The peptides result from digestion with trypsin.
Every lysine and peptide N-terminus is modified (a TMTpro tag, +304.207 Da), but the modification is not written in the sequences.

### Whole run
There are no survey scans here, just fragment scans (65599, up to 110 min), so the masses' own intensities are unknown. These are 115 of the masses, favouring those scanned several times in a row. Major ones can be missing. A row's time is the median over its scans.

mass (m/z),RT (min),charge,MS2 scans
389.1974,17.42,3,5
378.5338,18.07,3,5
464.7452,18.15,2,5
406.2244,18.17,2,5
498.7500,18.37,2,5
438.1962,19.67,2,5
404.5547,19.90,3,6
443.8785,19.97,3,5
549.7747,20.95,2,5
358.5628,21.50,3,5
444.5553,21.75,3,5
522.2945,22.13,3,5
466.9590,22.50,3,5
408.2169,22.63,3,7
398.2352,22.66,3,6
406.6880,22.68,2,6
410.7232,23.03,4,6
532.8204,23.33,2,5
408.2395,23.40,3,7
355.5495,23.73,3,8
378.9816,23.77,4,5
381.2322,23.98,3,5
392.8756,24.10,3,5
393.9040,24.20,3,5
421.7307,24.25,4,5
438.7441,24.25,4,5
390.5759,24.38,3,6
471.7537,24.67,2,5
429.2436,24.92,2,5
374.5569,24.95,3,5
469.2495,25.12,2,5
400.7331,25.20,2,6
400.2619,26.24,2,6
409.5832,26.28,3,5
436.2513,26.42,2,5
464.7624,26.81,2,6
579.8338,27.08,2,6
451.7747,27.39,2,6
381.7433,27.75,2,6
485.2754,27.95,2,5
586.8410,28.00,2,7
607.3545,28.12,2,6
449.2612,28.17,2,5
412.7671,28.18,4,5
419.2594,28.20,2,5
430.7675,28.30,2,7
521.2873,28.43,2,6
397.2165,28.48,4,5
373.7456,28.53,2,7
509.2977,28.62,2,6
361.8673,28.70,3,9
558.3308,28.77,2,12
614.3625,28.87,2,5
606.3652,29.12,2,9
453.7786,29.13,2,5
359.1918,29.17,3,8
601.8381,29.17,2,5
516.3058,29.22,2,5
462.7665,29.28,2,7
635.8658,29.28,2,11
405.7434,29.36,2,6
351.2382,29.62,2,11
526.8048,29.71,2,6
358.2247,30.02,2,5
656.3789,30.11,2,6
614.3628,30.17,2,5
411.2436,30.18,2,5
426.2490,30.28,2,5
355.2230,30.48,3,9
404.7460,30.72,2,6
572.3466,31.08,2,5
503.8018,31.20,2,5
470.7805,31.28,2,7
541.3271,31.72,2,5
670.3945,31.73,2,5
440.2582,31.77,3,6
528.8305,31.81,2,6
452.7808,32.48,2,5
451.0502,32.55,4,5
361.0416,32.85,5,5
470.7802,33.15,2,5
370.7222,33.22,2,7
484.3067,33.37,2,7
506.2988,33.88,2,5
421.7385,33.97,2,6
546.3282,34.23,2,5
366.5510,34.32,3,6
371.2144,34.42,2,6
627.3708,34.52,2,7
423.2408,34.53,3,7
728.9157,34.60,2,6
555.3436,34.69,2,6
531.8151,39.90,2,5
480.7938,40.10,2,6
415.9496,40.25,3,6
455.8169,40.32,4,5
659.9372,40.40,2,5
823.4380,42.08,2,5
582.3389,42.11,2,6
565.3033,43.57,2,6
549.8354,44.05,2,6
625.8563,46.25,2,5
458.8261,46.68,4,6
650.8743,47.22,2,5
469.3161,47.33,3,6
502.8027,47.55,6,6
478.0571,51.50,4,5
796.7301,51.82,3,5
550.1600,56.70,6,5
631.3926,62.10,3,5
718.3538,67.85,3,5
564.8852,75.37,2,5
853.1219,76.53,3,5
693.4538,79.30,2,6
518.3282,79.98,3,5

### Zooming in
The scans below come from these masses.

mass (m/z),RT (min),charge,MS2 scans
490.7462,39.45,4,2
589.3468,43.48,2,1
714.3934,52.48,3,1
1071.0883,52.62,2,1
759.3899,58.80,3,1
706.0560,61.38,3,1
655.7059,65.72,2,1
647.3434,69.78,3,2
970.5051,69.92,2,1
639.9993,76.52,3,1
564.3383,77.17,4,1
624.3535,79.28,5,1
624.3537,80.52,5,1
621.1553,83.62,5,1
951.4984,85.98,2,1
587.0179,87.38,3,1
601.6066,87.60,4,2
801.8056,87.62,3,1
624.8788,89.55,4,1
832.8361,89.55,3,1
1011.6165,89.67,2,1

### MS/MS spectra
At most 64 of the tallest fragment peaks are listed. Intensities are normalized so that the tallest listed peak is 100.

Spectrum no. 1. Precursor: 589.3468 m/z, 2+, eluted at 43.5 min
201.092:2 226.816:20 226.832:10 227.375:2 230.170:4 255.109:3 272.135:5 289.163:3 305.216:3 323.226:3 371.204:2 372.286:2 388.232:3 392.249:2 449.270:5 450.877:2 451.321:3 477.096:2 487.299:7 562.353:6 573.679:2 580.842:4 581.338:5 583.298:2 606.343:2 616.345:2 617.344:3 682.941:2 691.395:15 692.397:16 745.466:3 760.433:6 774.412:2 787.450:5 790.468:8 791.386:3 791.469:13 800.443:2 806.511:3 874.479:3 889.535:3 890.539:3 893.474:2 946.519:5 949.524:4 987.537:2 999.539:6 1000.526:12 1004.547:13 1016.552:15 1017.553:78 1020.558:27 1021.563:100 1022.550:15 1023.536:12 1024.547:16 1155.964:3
Peak annotations:
691.395	b4
790.468	b5
487.299	y4
562.353	b3
272.135	y2-NH3
449.270	b2
580.842	precursor-NH3^2+
388.232	y3
289.163	y2
305.216	tag ion
890.539	b6 M+1
889.535	b6
616.345	y5
392.249	b1
371.204	y3-NH3
What it could be:
1. SGIEVVNR 90%

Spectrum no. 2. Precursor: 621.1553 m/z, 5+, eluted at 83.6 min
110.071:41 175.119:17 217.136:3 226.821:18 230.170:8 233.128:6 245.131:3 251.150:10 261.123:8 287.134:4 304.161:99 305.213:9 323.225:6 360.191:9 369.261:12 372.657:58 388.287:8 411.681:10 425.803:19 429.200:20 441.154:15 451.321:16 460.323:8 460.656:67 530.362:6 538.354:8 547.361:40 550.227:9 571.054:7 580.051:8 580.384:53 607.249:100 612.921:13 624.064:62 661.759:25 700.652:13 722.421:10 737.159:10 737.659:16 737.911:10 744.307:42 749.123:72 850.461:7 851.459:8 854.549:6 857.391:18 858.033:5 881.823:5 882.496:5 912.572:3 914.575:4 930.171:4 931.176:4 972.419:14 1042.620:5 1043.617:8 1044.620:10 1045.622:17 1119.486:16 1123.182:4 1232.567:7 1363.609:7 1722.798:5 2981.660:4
Peak annotations:
607.249	y5
304.161	y2
749.123	b11^3+
460.656	b4^3+
624.064	b8^3+
372.657	y6^2+
580.384	b7^3+
744.307	y6
110.071	imm(H)
547.361	b6^3+
661.759	b9^3+
429.200	y7^2+
425.803	b2^2+
857.391	y7
175.119	y1
1119.486	y9
441.154	int. HGMD
972.419	y8
369.261	b1^2+
251.150	int. LH
360.191	int. PYV
305.213	tag ion
550.227	y4
261.123	int. PY
1363.609	y11
1232.567	y10
530.362	int. PK
233.128	int. PY-CO
1722.798	y14
287.134	y2-NH3
1123.182	b11^2+
245.131	int. ML
217.136	int. ML-CO
What it could be:
1. KLPKPYVMLFDLHGMDER 99%

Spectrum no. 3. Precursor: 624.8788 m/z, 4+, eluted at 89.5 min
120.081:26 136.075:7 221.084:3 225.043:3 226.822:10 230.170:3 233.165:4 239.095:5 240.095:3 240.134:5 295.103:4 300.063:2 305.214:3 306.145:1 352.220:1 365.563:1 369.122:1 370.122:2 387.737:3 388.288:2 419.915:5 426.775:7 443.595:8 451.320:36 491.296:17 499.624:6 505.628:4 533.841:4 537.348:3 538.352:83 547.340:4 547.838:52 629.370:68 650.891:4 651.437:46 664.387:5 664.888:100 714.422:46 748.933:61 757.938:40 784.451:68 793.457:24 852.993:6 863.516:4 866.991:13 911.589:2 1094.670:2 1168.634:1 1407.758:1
Peak annotations:
664.888	b6^2+
538.352	y2
629.370	b5^2+
784.451	b9-H2O^2+
748.933	b8-H2O^2+
547.838	b4^2+
714.422	b7^2+
651.437	y3
757.938	b8^2+
451.320	y1
120.081	imm(F)
793.457	b9^2+
491.296	b3^2+
866.991	b10^2+
136.075	imm(Y)
426.775	b2^2+
305.214	tag ion
911.589	y5
1094.670	b4
306.145	int. SAF
What it could be:
1. KDEIYAVSAFILSK 99%

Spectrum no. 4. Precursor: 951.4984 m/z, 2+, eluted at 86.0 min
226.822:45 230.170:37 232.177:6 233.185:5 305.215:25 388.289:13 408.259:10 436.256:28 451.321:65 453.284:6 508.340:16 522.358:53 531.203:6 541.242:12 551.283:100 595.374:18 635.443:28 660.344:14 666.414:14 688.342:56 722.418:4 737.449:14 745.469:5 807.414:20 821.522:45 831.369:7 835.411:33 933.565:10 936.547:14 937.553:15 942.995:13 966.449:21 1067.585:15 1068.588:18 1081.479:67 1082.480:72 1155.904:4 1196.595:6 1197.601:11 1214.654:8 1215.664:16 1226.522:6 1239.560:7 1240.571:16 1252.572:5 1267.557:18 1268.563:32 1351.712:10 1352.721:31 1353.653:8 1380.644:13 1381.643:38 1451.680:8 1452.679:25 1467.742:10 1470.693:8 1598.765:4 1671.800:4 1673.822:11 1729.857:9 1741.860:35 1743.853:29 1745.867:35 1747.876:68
Peak annotations:
551.283	b2
1082.480	b6 M+1
1081.479	b6
451.321	y1
688.342	b3
522.358	y2
821.522	y4
835.411	b4
436.256	b1
635.443	y3
305.215	tag ion
966.449	b5
807.414	a4
1068.588	y6 M+1
1267.557	b7
937.553	y5 M+1
1067.585	y6
936.547	y5
660.344	a3
942.995	precursor-NH3^2+
1380.644	b8
541.242	b6^2+
1351.712	y8
408.259	a1
1214.654	y7
1451.680	b9
1239.560	a7
531.203	int. DHFM
What it could be:
1. MDHFMDWLAK 99%

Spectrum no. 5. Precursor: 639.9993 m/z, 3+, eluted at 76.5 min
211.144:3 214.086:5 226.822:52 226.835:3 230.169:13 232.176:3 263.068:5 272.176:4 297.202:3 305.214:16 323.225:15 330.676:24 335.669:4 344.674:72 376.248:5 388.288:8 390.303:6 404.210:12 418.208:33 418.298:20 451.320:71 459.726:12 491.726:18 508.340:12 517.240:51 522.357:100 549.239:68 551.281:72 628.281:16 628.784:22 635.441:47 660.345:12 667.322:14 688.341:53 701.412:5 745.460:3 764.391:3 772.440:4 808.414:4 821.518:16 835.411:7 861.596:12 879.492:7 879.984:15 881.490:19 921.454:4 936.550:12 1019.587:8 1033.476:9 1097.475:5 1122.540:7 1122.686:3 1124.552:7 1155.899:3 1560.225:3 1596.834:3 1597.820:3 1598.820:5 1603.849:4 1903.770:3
Compared with scan 4, this peptide measures about 15.99 Da heavier. The peaks in common include that scan's b2, b3, b4, y1, y2, y3, y4 and y5. Moved by the same mass, divided by the ion's charge: scan 4's b6 to 1097.475, b6^2+ to 549.239.
Peak annotations:
522.357	y2
551.281	b2
344.674	b3^2+
451.320	y1
549.239	b6^2+
688.341	b3
635.441	y3
418.208	b4^2+
491.726	b5^2+
305.214	tag ion
821.518	y4
660.345	a3
936.550	y5
1033.476	b6-CH4SO
1019.587	y6-CH4SO
835.411	b4
263.068	int. M(+15.99)D
1097.475	b6
335.669	b3-H2O^2+
What it could be:
1. MDHFM(+15.99)DWLAK 99%

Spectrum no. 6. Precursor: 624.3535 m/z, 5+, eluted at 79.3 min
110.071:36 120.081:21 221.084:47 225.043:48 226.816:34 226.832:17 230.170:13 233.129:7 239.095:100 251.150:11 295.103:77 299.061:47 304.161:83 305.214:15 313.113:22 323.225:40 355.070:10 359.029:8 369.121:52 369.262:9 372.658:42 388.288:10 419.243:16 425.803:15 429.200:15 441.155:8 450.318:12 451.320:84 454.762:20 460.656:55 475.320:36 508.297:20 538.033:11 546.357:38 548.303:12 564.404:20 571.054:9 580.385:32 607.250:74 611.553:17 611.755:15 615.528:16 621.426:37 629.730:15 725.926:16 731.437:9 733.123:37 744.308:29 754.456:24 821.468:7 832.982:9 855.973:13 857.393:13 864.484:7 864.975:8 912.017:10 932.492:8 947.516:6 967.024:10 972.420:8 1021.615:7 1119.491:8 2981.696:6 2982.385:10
Compared with scan 2, this peptide measures about 15.99 Da heavier. Recurring here: that scan's y2, y5, y6, y6^2+, y7, y7^2+, y8 and y9. Moved by the same mass, divided by the ion's charge: that scan's b11^3+ to 754.456.
Peak annotations:
304.161	y2
607.250	y5
460.656	b4^3+
372.658	y6^2+
110.071	imm(H)
580.385	b7^3+
744.308	y6
754.456	b11^3+
120.081	imm(F)
611.553	precursor-CH4SO^5+
305.214	tag ion
425.803	b2^2+
611.755	precursor-CH4SO^5+ M+1
429.200	y7^2+
857.393	y7
369.262	b1^2+
972.420	y8
441.155	int. HGMD
1119.491	y9
What it could be:
1. KLPKPYVM(+15.99)LFDLHGMDER 99%

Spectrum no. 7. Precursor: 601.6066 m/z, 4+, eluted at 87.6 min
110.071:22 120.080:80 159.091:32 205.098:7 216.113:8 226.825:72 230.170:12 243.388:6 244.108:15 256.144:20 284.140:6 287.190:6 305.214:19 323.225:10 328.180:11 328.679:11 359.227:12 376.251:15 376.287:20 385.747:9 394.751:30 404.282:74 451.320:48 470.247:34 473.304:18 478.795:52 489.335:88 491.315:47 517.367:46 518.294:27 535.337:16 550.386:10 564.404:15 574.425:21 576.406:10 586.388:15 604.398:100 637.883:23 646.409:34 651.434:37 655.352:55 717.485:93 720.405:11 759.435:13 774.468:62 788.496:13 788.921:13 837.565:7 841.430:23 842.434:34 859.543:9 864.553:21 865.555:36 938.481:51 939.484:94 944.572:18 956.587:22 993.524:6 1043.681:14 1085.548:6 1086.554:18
Peak annotations:
120.080	imm(F)
404.282	b1
774.468	b5
478.795	y6^2+
451.320	y1
517.367	b2
651.434	y3
646.409	b3
159.091	imm(W)
394.751	y4^2+
956.587	y6
110.071	imm(H)
376.287	a1
305.214	tag ion
944.572	b7
535.337	y7^2+
564.404	y2
788.496	y4
385.747	y4-H2O^2+
What it could be:
1. VIEAGLGWGFLPAHSIK 99%
Another precursor seems to contribute: VSLLFPWHTLER [z=3] - b2 491.315, y4 518.294, b3 604.398, y5 655.352, b4 717.485, y6 841.430, b5 864.553, y7 938.481, y8 1085.548

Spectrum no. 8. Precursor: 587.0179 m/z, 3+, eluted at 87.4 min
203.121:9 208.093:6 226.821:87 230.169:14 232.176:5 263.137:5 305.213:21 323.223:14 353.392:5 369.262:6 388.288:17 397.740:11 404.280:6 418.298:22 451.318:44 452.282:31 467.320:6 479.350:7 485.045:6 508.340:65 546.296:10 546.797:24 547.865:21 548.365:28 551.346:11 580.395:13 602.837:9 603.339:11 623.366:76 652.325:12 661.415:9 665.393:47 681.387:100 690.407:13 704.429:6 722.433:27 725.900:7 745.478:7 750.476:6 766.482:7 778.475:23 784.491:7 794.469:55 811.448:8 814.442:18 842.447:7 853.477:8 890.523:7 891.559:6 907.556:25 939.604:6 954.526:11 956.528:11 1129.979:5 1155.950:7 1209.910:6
Peak annotations: nothing assigned
What it could be: unknown

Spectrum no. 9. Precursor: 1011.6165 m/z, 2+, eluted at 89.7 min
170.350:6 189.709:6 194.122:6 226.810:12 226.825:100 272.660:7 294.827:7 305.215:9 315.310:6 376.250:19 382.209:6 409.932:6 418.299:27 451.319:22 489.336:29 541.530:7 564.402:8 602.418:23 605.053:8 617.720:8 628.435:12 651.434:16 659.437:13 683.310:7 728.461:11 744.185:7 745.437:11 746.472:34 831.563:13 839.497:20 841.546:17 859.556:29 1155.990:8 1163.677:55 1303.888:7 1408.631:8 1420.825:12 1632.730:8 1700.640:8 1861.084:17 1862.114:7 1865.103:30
Peak annotations:
1163.677	y8
746.472	b5
859.556	b6
489.336	b2
602.418	b3
451.319	y1
839.497	y5
376.250	b1
841.546	b6-H2O
651.434	y3
831.563	a6
659.437	b4
728.461	b5-H2O
305.215	tag ion
564.402	y2
382.209	int. PNLG
What it could be:
1. ALLGSLPNLGMSLK 99%

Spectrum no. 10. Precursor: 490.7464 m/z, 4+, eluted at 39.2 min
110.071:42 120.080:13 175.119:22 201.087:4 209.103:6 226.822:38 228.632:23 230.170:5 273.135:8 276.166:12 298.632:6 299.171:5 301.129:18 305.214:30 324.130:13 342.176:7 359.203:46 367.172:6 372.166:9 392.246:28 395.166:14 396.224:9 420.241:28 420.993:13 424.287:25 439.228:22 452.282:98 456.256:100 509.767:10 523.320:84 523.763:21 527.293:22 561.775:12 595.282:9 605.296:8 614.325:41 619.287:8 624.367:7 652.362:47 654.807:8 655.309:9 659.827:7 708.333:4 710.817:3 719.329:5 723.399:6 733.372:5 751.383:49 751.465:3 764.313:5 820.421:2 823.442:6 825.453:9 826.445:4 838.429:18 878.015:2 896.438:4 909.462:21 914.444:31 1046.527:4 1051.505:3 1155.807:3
Peak annotations:
456.256	y4
452.282	b1
523.320	b2
751.383	y7
652.362	b3
359.203	y3
110.071	imm(H)
614.325	y6
914.444	y8
305.214	tag ion
424.287	a1
228.632	y4^2+
439.228	y4-NH3
175.119	y1
527.293	y5
523.763	b7^2+
909.462	b6
838.429	b5
301.129	int. HY
395.166	int. ADAH
120.080	imm(F)
324.130	int. DAH
561.775	y10^2+
372.166	int. AHY
655.309	y12^2+ M+1
273.135	int. HY-CO
605.296	b8^2+
619.287	y11^2+
654.807	y12^2+
342.176	y3-NH3
624.367	a3
723.399	b4
209.103	int. AH
733.372	y7-H2O
719.329	y13^2+
201.087	int. AE
708.333	b10-H2O^2+
896.438	y8-H2O
1046.527	b7
710.817	y13-NH3^2+
1051.505	y9
820.421	b5-H2O
What it could be:
1. FAEADAHYHSAPPSR 99%

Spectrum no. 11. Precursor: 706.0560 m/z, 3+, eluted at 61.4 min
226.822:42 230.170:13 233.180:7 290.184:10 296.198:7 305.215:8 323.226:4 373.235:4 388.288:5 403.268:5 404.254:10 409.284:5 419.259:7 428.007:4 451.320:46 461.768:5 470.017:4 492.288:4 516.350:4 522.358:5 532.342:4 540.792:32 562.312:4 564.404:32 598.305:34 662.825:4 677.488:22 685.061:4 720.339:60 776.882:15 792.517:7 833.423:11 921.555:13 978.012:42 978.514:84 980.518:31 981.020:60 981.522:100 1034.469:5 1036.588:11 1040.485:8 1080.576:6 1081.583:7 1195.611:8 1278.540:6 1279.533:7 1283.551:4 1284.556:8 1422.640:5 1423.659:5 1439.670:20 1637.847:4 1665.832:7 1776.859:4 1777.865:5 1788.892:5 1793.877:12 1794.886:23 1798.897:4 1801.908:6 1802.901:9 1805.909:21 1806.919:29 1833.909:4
Peak annotations:
720.339	b10^2+
451.320	y1
598.305	b8^2+
540.792	b7^2+
564.404	y2
677.488	y3
1439.670	b10
776.882	b11^2+
921.555	y5
1036.588	y6
833.423	b12^2+
1195.611	b8
305.215	tag ion
1665.832	b12
792.517	y4
1081.583	b7 M+1
419.259	b1
1080.576	b7
1422.640	b10-NH3
532.342	b2
662.825	b9^2+
373.235	b4^2+
1637.847	a12
What it could be:
1. NLGRGYDDEDILK 99%

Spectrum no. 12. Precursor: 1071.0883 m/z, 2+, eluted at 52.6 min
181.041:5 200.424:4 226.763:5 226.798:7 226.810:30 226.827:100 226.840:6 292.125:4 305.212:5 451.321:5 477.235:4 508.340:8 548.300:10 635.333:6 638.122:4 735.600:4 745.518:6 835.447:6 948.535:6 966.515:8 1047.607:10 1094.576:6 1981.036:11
Peak annotations:
548.300	b3
1047.607	b8
508.340	y2
966.515	y7
948.535	b7
835.447	b6
1094.576	y8
635.333	b4
305.212	tag ion
451.321	y1
What it could be:
1. GADSTVLVQGENGTGK 99%

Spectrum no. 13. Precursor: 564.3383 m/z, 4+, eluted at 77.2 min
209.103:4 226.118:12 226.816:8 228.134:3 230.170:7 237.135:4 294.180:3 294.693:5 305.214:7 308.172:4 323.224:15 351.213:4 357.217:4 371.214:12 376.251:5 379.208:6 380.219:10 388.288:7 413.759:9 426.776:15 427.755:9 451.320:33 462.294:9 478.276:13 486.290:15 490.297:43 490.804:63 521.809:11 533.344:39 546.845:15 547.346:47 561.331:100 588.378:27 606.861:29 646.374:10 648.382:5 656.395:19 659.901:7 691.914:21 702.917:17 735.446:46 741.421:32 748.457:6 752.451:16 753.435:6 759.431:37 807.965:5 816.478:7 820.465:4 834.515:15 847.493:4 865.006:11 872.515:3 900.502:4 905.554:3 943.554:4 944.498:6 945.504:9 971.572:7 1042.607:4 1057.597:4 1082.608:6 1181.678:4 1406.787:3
Peak annotations:
561.331	b4
735.446	y3
490.297	b3
759.431	b6
451.320	y1
741.421	b6-H2O
606.861	y8^2+
588.378	y2
691.914	y10^2+
656.395	y9^2+
834.515	y4
486.290	y5^2+
226.118	int. GAP
521.809	y6^2+
462.294	a3
305.214	tag ion
971.572	y5
748.457	y11^2+
379.208	int. GIAH
376.251	b1
294.693	y2^2+
943.554	b8
237.135	int. HV
308.172	int. AHV
209.103	int. AH
228.134	int. AVG
872.515	b7
What it could be:
1. AGGAPTLAVGIAHVFHK 99%

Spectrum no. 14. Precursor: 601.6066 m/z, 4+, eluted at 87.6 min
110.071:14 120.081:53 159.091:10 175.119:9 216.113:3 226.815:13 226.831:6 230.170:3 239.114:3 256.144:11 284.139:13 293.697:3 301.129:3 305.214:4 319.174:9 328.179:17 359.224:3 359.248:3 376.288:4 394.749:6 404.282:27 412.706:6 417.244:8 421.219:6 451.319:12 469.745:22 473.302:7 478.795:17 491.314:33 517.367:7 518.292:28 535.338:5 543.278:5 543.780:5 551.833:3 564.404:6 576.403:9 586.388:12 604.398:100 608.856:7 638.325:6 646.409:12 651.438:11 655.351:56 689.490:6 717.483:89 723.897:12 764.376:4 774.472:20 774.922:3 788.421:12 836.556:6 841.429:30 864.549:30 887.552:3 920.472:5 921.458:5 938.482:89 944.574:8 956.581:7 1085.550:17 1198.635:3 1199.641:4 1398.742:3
The same precursor as scan 7 and at about the same time. Recurring here: scan 7's b7, y1, y2, y3, y4^2+, y6, y6^2+ and y7^2+.
Peak annotations:
120.081	imm(F)
404.282	b1
774.472	b5
478.795	y6^2+
110.071	imm(H)
451.319	y1
646.409	b3
651.438	y3
159.091	imm(W)
944.574	b7
956.581	y6
517.367	b2
394.749	y4^2+
564.404	y2
535.338	y7^2+
376.288	a1
305.214	tag ion
887.552	b6
301.129	int. GWG
What it could be:
1. VIEAGLGWGFLPAHSIK 99%
Another precursor seems to contribute: VSLLFPWHTLER [z=3] - y1 175.119, y3 417.244, b2 491.314, y4 518.292, b3 604.398, y5 655.351, b4 717.483, y6 841.429, b5 864.549, y7 938.482, y8 1085.550, y9 1198.635

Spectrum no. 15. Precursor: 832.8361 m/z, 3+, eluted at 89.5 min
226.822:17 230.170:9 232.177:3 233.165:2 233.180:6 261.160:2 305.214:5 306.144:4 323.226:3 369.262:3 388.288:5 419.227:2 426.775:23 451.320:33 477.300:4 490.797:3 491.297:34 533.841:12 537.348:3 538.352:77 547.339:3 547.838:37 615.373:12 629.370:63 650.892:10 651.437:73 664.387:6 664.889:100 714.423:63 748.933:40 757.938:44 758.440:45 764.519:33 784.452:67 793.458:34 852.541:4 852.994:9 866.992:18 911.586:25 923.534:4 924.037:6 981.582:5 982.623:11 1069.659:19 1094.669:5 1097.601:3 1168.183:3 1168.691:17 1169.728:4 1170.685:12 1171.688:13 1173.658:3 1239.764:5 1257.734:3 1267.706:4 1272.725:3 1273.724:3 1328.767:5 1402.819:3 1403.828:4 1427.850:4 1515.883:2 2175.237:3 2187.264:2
Same neutral mass as scan 3, at another charge and at about the same time. Recurring here: scan 3's b7^2+, b8^2+, b9^2+, b10^2+, y1, y2, y3 and y5.
Peak annotations:
664.889	b6^2+
538.352	y2
651.437	y3
784.452	b9-H2O^2+
629.370	b5^2+
714.423	b7^2+
758.440	b8^2+ M+1
757.938	b8^2+
748.933	b8-H2O^2+
547.838	b4^2+
793.458	b9^2+
491.297	b3^2+
764.519	y4
451.320	y1
911.586	y5
426.775	b2^2+
1069.659	y7
866.992	b10^2+
982.623	y6
924.037	b11^2+ M+1
1328.767	b6
1094.669	b4
981.582	b3
305.214	tag ion
1239.764	y9
306.144	int. SAF
1427.850	b7
923.534	b11^2+
852.541	b2
1403.828	y10 M+1
1402.819	y10
1257.734	b5
369.262	b1^2+
233.165	int. FI-CO
419.227	int. SAFI
261.160	int. FI
What it could be:
1. KDEIYAVSAFILSK 99%

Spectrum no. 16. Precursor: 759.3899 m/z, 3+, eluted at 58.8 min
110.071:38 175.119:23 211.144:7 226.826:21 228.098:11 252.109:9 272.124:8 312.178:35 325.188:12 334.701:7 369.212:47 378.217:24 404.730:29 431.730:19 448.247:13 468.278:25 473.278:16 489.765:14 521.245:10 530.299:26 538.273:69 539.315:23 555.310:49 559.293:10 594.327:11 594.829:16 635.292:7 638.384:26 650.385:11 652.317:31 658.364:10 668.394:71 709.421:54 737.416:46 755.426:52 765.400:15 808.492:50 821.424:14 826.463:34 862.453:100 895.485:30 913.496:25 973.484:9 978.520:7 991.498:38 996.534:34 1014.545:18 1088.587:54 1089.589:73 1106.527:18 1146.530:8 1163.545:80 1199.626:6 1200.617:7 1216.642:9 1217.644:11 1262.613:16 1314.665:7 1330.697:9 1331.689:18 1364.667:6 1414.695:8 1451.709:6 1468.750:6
Peak annotations:
862.453	y7
1163.545	y10
668.394	b3
538.273	y4
755.426	b4
555.310	b2
737.416	b4-H2O
991.498	y8
110.071	imm(H)
312.178	y2
826.463	b5
996.534	b7-H2O
652.317	y5
895.485	b6-H2O
468.278	b1
913.496	b6
175.119	y1
431.730	y7^2+
1014.545	b7
1106.527	y9
1262.613	y11
765.400	y6
325.188	int. PLN
650.385	b3-H2O
521.245	y4-NH3
973.484	y8-H2O
1414.695	b11
272.124	int. VGD
211.144	int. PL
635.292	y5-NH3
What it could be:
1. YSISASTVGDEPLNPEHR 99%
Another precursor seems to contribute: SFVAVHNQPGLYVGQQAR [z=3] - b2 539.315, y5 559.293, b3 638.384, y6 658.364, b4 709.421, b5 808.492, y7 821.424, y10 1088.587, y11 1216.642

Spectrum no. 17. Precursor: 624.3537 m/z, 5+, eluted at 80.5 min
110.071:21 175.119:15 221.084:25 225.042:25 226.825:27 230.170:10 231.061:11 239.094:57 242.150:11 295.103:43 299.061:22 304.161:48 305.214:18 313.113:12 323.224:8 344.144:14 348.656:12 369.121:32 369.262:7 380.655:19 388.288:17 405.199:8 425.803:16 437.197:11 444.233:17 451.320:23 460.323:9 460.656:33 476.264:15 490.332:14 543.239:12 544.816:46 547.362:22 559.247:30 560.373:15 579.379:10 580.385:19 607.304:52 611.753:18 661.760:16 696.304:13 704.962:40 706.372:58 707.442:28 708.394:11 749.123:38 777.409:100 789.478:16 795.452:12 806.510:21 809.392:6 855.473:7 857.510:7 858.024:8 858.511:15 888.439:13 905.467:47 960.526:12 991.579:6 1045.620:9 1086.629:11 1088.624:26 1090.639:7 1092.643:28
Same precursor as scan 6. A modification may sit on another residue here, which would move the fragments between the two sites. The peaks in common include that scan's b1^2+, b2^2+, b4^3+, b7^3+ and y2.
Peak annotations:
304.161	y2
749.123	b11^3+
460.656	b4^3+
559.247	y5-CH4SO
547.362	b6^3+
110.071	imm(H)
580.385	b7^3+
380.655	y6^2+
305.214	tag ion
425.803	b2^2+
661.760	b9^3+
175.119	y1
696.304	y6-CH4SO
348.656	y6-CH4SO^2+
437.197	y7^2+
405.199	y7-CH4SO^2+
369.262	b1^2+
809.392	y7-CH4SO
What it could be:
1. KLPKPYVMLFDLHGM(+15.99)DER 95%
Another precursor seems to contribute: VVGFVLGKPPVSEQK [z=4] - y1 451.320, b3 560.373, y2 579.379, b4 707.442, y4 795.452, b5 806.510, y6 991.579, y7 1088.624

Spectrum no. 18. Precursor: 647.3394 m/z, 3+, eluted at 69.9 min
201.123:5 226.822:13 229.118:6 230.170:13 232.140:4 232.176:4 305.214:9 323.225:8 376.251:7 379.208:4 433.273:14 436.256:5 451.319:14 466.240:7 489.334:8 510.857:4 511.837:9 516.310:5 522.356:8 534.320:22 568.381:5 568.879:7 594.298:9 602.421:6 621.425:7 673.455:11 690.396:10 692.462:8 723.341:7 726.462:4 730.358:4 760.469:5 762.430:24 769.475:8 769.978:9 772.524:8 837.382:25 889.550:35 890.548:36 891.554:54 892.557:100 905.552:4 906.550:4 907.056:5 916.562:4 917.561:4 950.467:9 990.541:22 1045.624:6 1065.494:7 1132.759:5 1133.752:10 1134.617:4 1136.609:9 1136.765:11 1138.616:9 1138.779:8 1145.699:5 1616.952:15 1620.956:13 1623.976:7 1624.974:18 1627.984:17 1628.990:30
Peak annotations:
837.382	y7
762.430	b4
534.320	b2
990.541	b6
433.273	b1
950.467	y8
594.298	y5
305.214	tag ion
1065.494	y9
723.341	y6
466.240	y4
516.310	b2-H2O
379.208	y3
232.140	y2
What it could be:
1. QTIDLDINEQSFGR 45%
2. QTLDLDINEQSFGR 45%

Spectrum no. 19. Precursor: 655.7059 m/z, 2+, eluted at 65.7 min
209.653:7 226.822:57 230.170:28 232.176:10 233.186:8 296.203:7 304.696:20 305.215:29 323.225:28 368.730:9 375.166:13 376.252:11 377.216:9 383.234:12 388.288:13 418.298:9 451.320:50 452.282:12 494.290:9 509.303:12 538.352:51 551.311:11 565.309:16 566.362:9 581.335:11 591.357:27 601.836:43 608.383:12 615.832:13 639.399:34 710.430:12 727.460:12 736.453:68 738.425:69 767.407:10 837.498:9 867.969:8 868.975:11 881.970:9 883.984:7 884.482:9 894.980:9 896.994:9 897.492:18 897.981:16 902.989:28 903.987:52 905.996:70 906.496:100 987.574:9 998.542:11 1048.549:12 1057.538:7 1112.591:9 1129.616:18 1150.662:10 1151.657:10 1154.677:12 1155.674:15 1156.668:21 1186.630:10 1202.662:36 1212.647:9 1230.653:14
Peak annotations: nothing assigned
What it could be: unidentified
Several fragments fit a peptide of similar m/z: FRFPYNTPTSK [z=3] - y1 451.320, y2 538.352, b2 608.383, y3 639.399, y4 736.453, y5 837.498, b6 1129.616, b7 1230.653

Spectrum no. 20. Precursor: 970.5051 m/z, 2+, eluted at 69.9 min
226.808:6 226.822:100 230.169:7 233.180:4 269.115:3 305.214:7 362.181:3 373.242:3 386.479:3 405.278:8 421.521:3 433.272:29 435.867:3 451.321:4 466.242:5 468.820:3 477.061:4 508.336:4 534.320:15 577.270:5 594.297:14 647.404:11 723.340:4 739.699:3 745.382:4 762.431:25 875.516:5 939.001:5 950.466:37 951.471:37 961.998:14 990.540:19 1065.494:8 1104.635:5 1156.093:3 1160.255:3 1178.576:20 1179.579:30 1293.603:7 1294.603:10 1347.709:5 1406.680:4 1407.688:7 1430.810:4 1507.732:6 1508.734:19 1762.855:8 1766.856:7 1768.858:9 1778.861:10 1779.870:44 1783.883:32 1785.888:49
Peak annotations:
951.471	y8 M+1
950.466	y8
433.272	b1
762.431	b4
1178.576	y10
990.540	b6
534.320	b2
594.297	y5
961.998	precursor-NH3^2+
647.404	b3
1294.603	y11 M+1
405.278	a1
1065.494	y9
1293.603	y11
305.214	tag ion
1507.732	y13
875.516	b5
466.242	y4
577.270	y5-NH3
723.340	y6
1406.680	y12
362.181	y3-NH3
What it could be:
1. QTIDLDINEQSFGR 45%
2. QTLDLDINEQSFGR 45%

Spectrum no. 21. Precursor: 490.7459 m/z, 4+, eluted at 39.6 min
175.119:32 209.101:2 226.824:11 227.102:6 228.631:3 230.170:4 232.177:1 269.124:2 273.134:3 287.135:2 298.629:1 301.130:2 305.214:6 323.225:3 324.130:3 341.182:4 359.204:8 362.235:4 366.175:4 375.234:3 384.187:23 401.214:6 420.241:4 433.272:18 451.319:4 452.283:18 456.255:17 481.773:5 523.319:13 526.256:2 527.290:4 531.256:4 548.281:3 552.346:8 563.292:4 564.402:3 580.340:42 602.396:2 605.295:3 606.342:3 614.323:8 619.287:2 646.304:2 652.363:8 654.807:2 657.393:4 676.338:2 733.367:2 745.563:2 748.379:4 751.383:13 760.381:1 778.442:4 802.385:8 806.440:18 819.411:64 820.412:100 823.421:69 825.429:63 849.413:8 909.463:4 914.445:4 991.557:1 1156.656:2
Same precursor as scan 10 and at about the same time. Recurring here: that scan's y4, y4^2+, y5, y6, y7, y8, y11^2+ and y12^2+.
Peak annotations:
820.412	b5-H2O
175.119	y1
452.283	b1
456.255	y4
751.383	y7
523.319	b2
359.204	y3
652.363	b3
614.323	y6
305.214	tag ion
527.290	y5
914.445	y8
909.463	b6
605.295	b8^2+
228.631	y4^2+
324.130	int. DAH
526.256	y9^2+
654.807	y12^2+
733.367	y7-H2O
619.287	y11^2+
What it could be:
1. FAEADAHYHSAPPSR 99%

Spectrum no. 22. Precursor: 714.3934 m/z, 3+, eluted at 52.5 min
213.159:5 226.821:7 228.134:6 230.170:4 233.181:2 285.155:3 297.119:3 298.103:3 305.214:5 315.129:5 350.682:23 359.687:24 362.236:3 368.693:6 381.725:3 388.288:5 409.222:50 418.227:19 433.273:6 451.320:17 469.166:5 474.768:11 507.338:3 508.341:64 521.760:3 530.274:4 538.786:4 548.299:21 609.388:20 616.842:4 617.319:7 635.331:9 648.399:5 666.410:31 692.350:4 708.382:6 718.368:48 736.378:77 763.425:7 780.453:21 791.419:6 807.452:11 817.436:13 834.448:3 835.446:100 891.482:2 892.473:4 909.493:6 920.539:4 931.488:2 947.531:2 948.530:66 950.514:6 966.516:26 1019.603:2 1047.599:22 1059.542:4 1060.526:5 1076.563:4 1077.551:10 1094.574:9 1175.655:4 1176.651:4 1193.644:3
The same neutral mass as scan 12, in a different charge state and at about the same time. Shared peaks include that scan's b4, b6, b7, b8, y1, y2, y7 and y8.
Peak annotations:
835.446	b6
736.378	b5
948.530	b7
508.341	y2
718.368	b5-H2O
666.410	y4
966.516	y7
1047.599	b8
548.299	b3
780.453	y5
609.388	y3
451.320	y1
817.436	b6-H2O
807.452	a6
1077.551	y8-NH3
635.331	b4
1094.574	y8
763.425	y5-NH3
617.319	b4-H2O
708.382	a5
228.134	int. VQ
909.493	y6
433.273	b2
648.399	y4-H2O
305.214	tag ion
315.129	int. QGE
213.159	int. VL
892.473	y6-NH3
538.786	y8-H2O^2+
920.539	a7
1176.651	b9 M+1
1175.655	b9
1076.563	y8-H2O
381.725	y5-H2O^2+
285.155	int. VQG
362.236	b1
297.119	int. QGE-H2O
1193.644	y9
1019.603	a8
891.482	y6-H2O
What it could be:
1. GADSTVLVQGENGTGK 99%

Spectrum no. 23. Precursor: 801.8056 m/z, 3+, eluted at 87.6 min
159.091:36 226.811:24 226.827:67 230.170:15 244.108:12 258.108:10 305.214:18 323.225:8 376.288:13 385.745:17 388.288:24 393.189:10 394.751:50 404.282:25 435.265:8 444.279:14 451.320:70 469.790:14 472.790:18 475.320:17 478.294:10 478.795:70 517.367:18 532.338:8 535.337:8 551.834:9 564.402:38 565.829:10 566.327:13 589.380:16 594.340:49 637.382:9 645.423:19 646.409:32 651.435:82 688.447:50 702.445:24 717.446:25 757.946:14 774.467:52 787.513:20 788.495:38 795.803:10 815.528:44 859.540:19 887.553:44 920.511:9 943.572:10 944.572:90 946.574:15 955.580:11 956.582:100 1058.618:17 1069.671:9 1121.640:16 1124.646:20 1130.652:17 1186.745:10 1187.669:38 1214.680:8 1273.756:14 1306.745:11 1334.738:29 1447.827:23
The same neutral mass as scan 7, in a different charge state and at about the same time. Shared peaks include that scan's y1, y2, y3, y4, y4^2+, y6, y6^2+ and y7^2+.
Peak annotations:
956.582	y6
944.572	b7
651.435	y3
451.320	y1
478.795	y6^2+
774.467	b5
394.751	y4^2+
887.553	b6
788.495	y4
1187.669	b9
564.402	y2
159.091	imm(W)
646.409	b3
1334.738	b10
404.282	b1
717.446	b4
1447.827	b11
305.214	tag ion
517.367	b2
1130.652	b8
385.745	y4-H2O^2+
469.790	y6-H2O^2+
1273.756	y9
376.288	a1
244.108	int. GW
1306.745	a10
795.803	precursor-H2O^3+
393.189	int. PAHS
258.108	int. EAG
920.511	b15^2+
1069.671	y7
637.382	y9^2+
535.337	y7^2+
What it could be:
1. VIEAGLGWGFLPAHSIK 99%

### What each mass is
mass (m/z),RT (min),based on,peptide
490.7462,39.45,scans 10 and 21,FAEADAHYHSAPPSR
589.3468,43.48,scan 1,SGIEVVNR
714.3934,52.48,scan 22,GADSTVLVQGENGTGK
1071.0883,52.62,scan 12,GADSTVLVQGENGTGK
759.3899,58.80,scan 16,YSISASTVGDEPLNPEHR
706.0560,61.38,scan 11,NLGRGYDDEDILK
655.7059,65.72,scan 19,unassigned
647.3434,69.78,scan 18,QTIDLDINEQSFGR (I or L uncertain)
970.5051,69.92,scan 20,QTIDLDINEQSFGR (I or L uncertain)
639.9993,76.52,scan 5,MDHFM(+15.99)DWLAK
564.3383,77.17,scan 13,AGGAPTLAVGIAHVFHK
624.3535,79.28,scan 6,KLPKPYVM(+15.99)LFDLHGMDER
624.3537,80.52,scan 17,KLPKPYVMLFDLHGM(+15.99)DER
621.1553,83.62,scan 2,KLPKPYVMLFDLHGMDER
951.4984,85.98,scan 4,MDHFMDWLAK
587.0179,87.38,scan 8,unassigned
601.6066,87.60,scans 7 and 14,VIEAGLGWGFLPAHSIK
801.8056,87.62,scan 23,VIEAGLGWGFLPAHSIK
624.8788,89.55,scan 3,KDEIYAVSAFILSK
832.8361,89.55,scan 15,KDEIYAVSAFILSK
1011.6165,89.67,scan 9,ALLGSLPNLGMSLK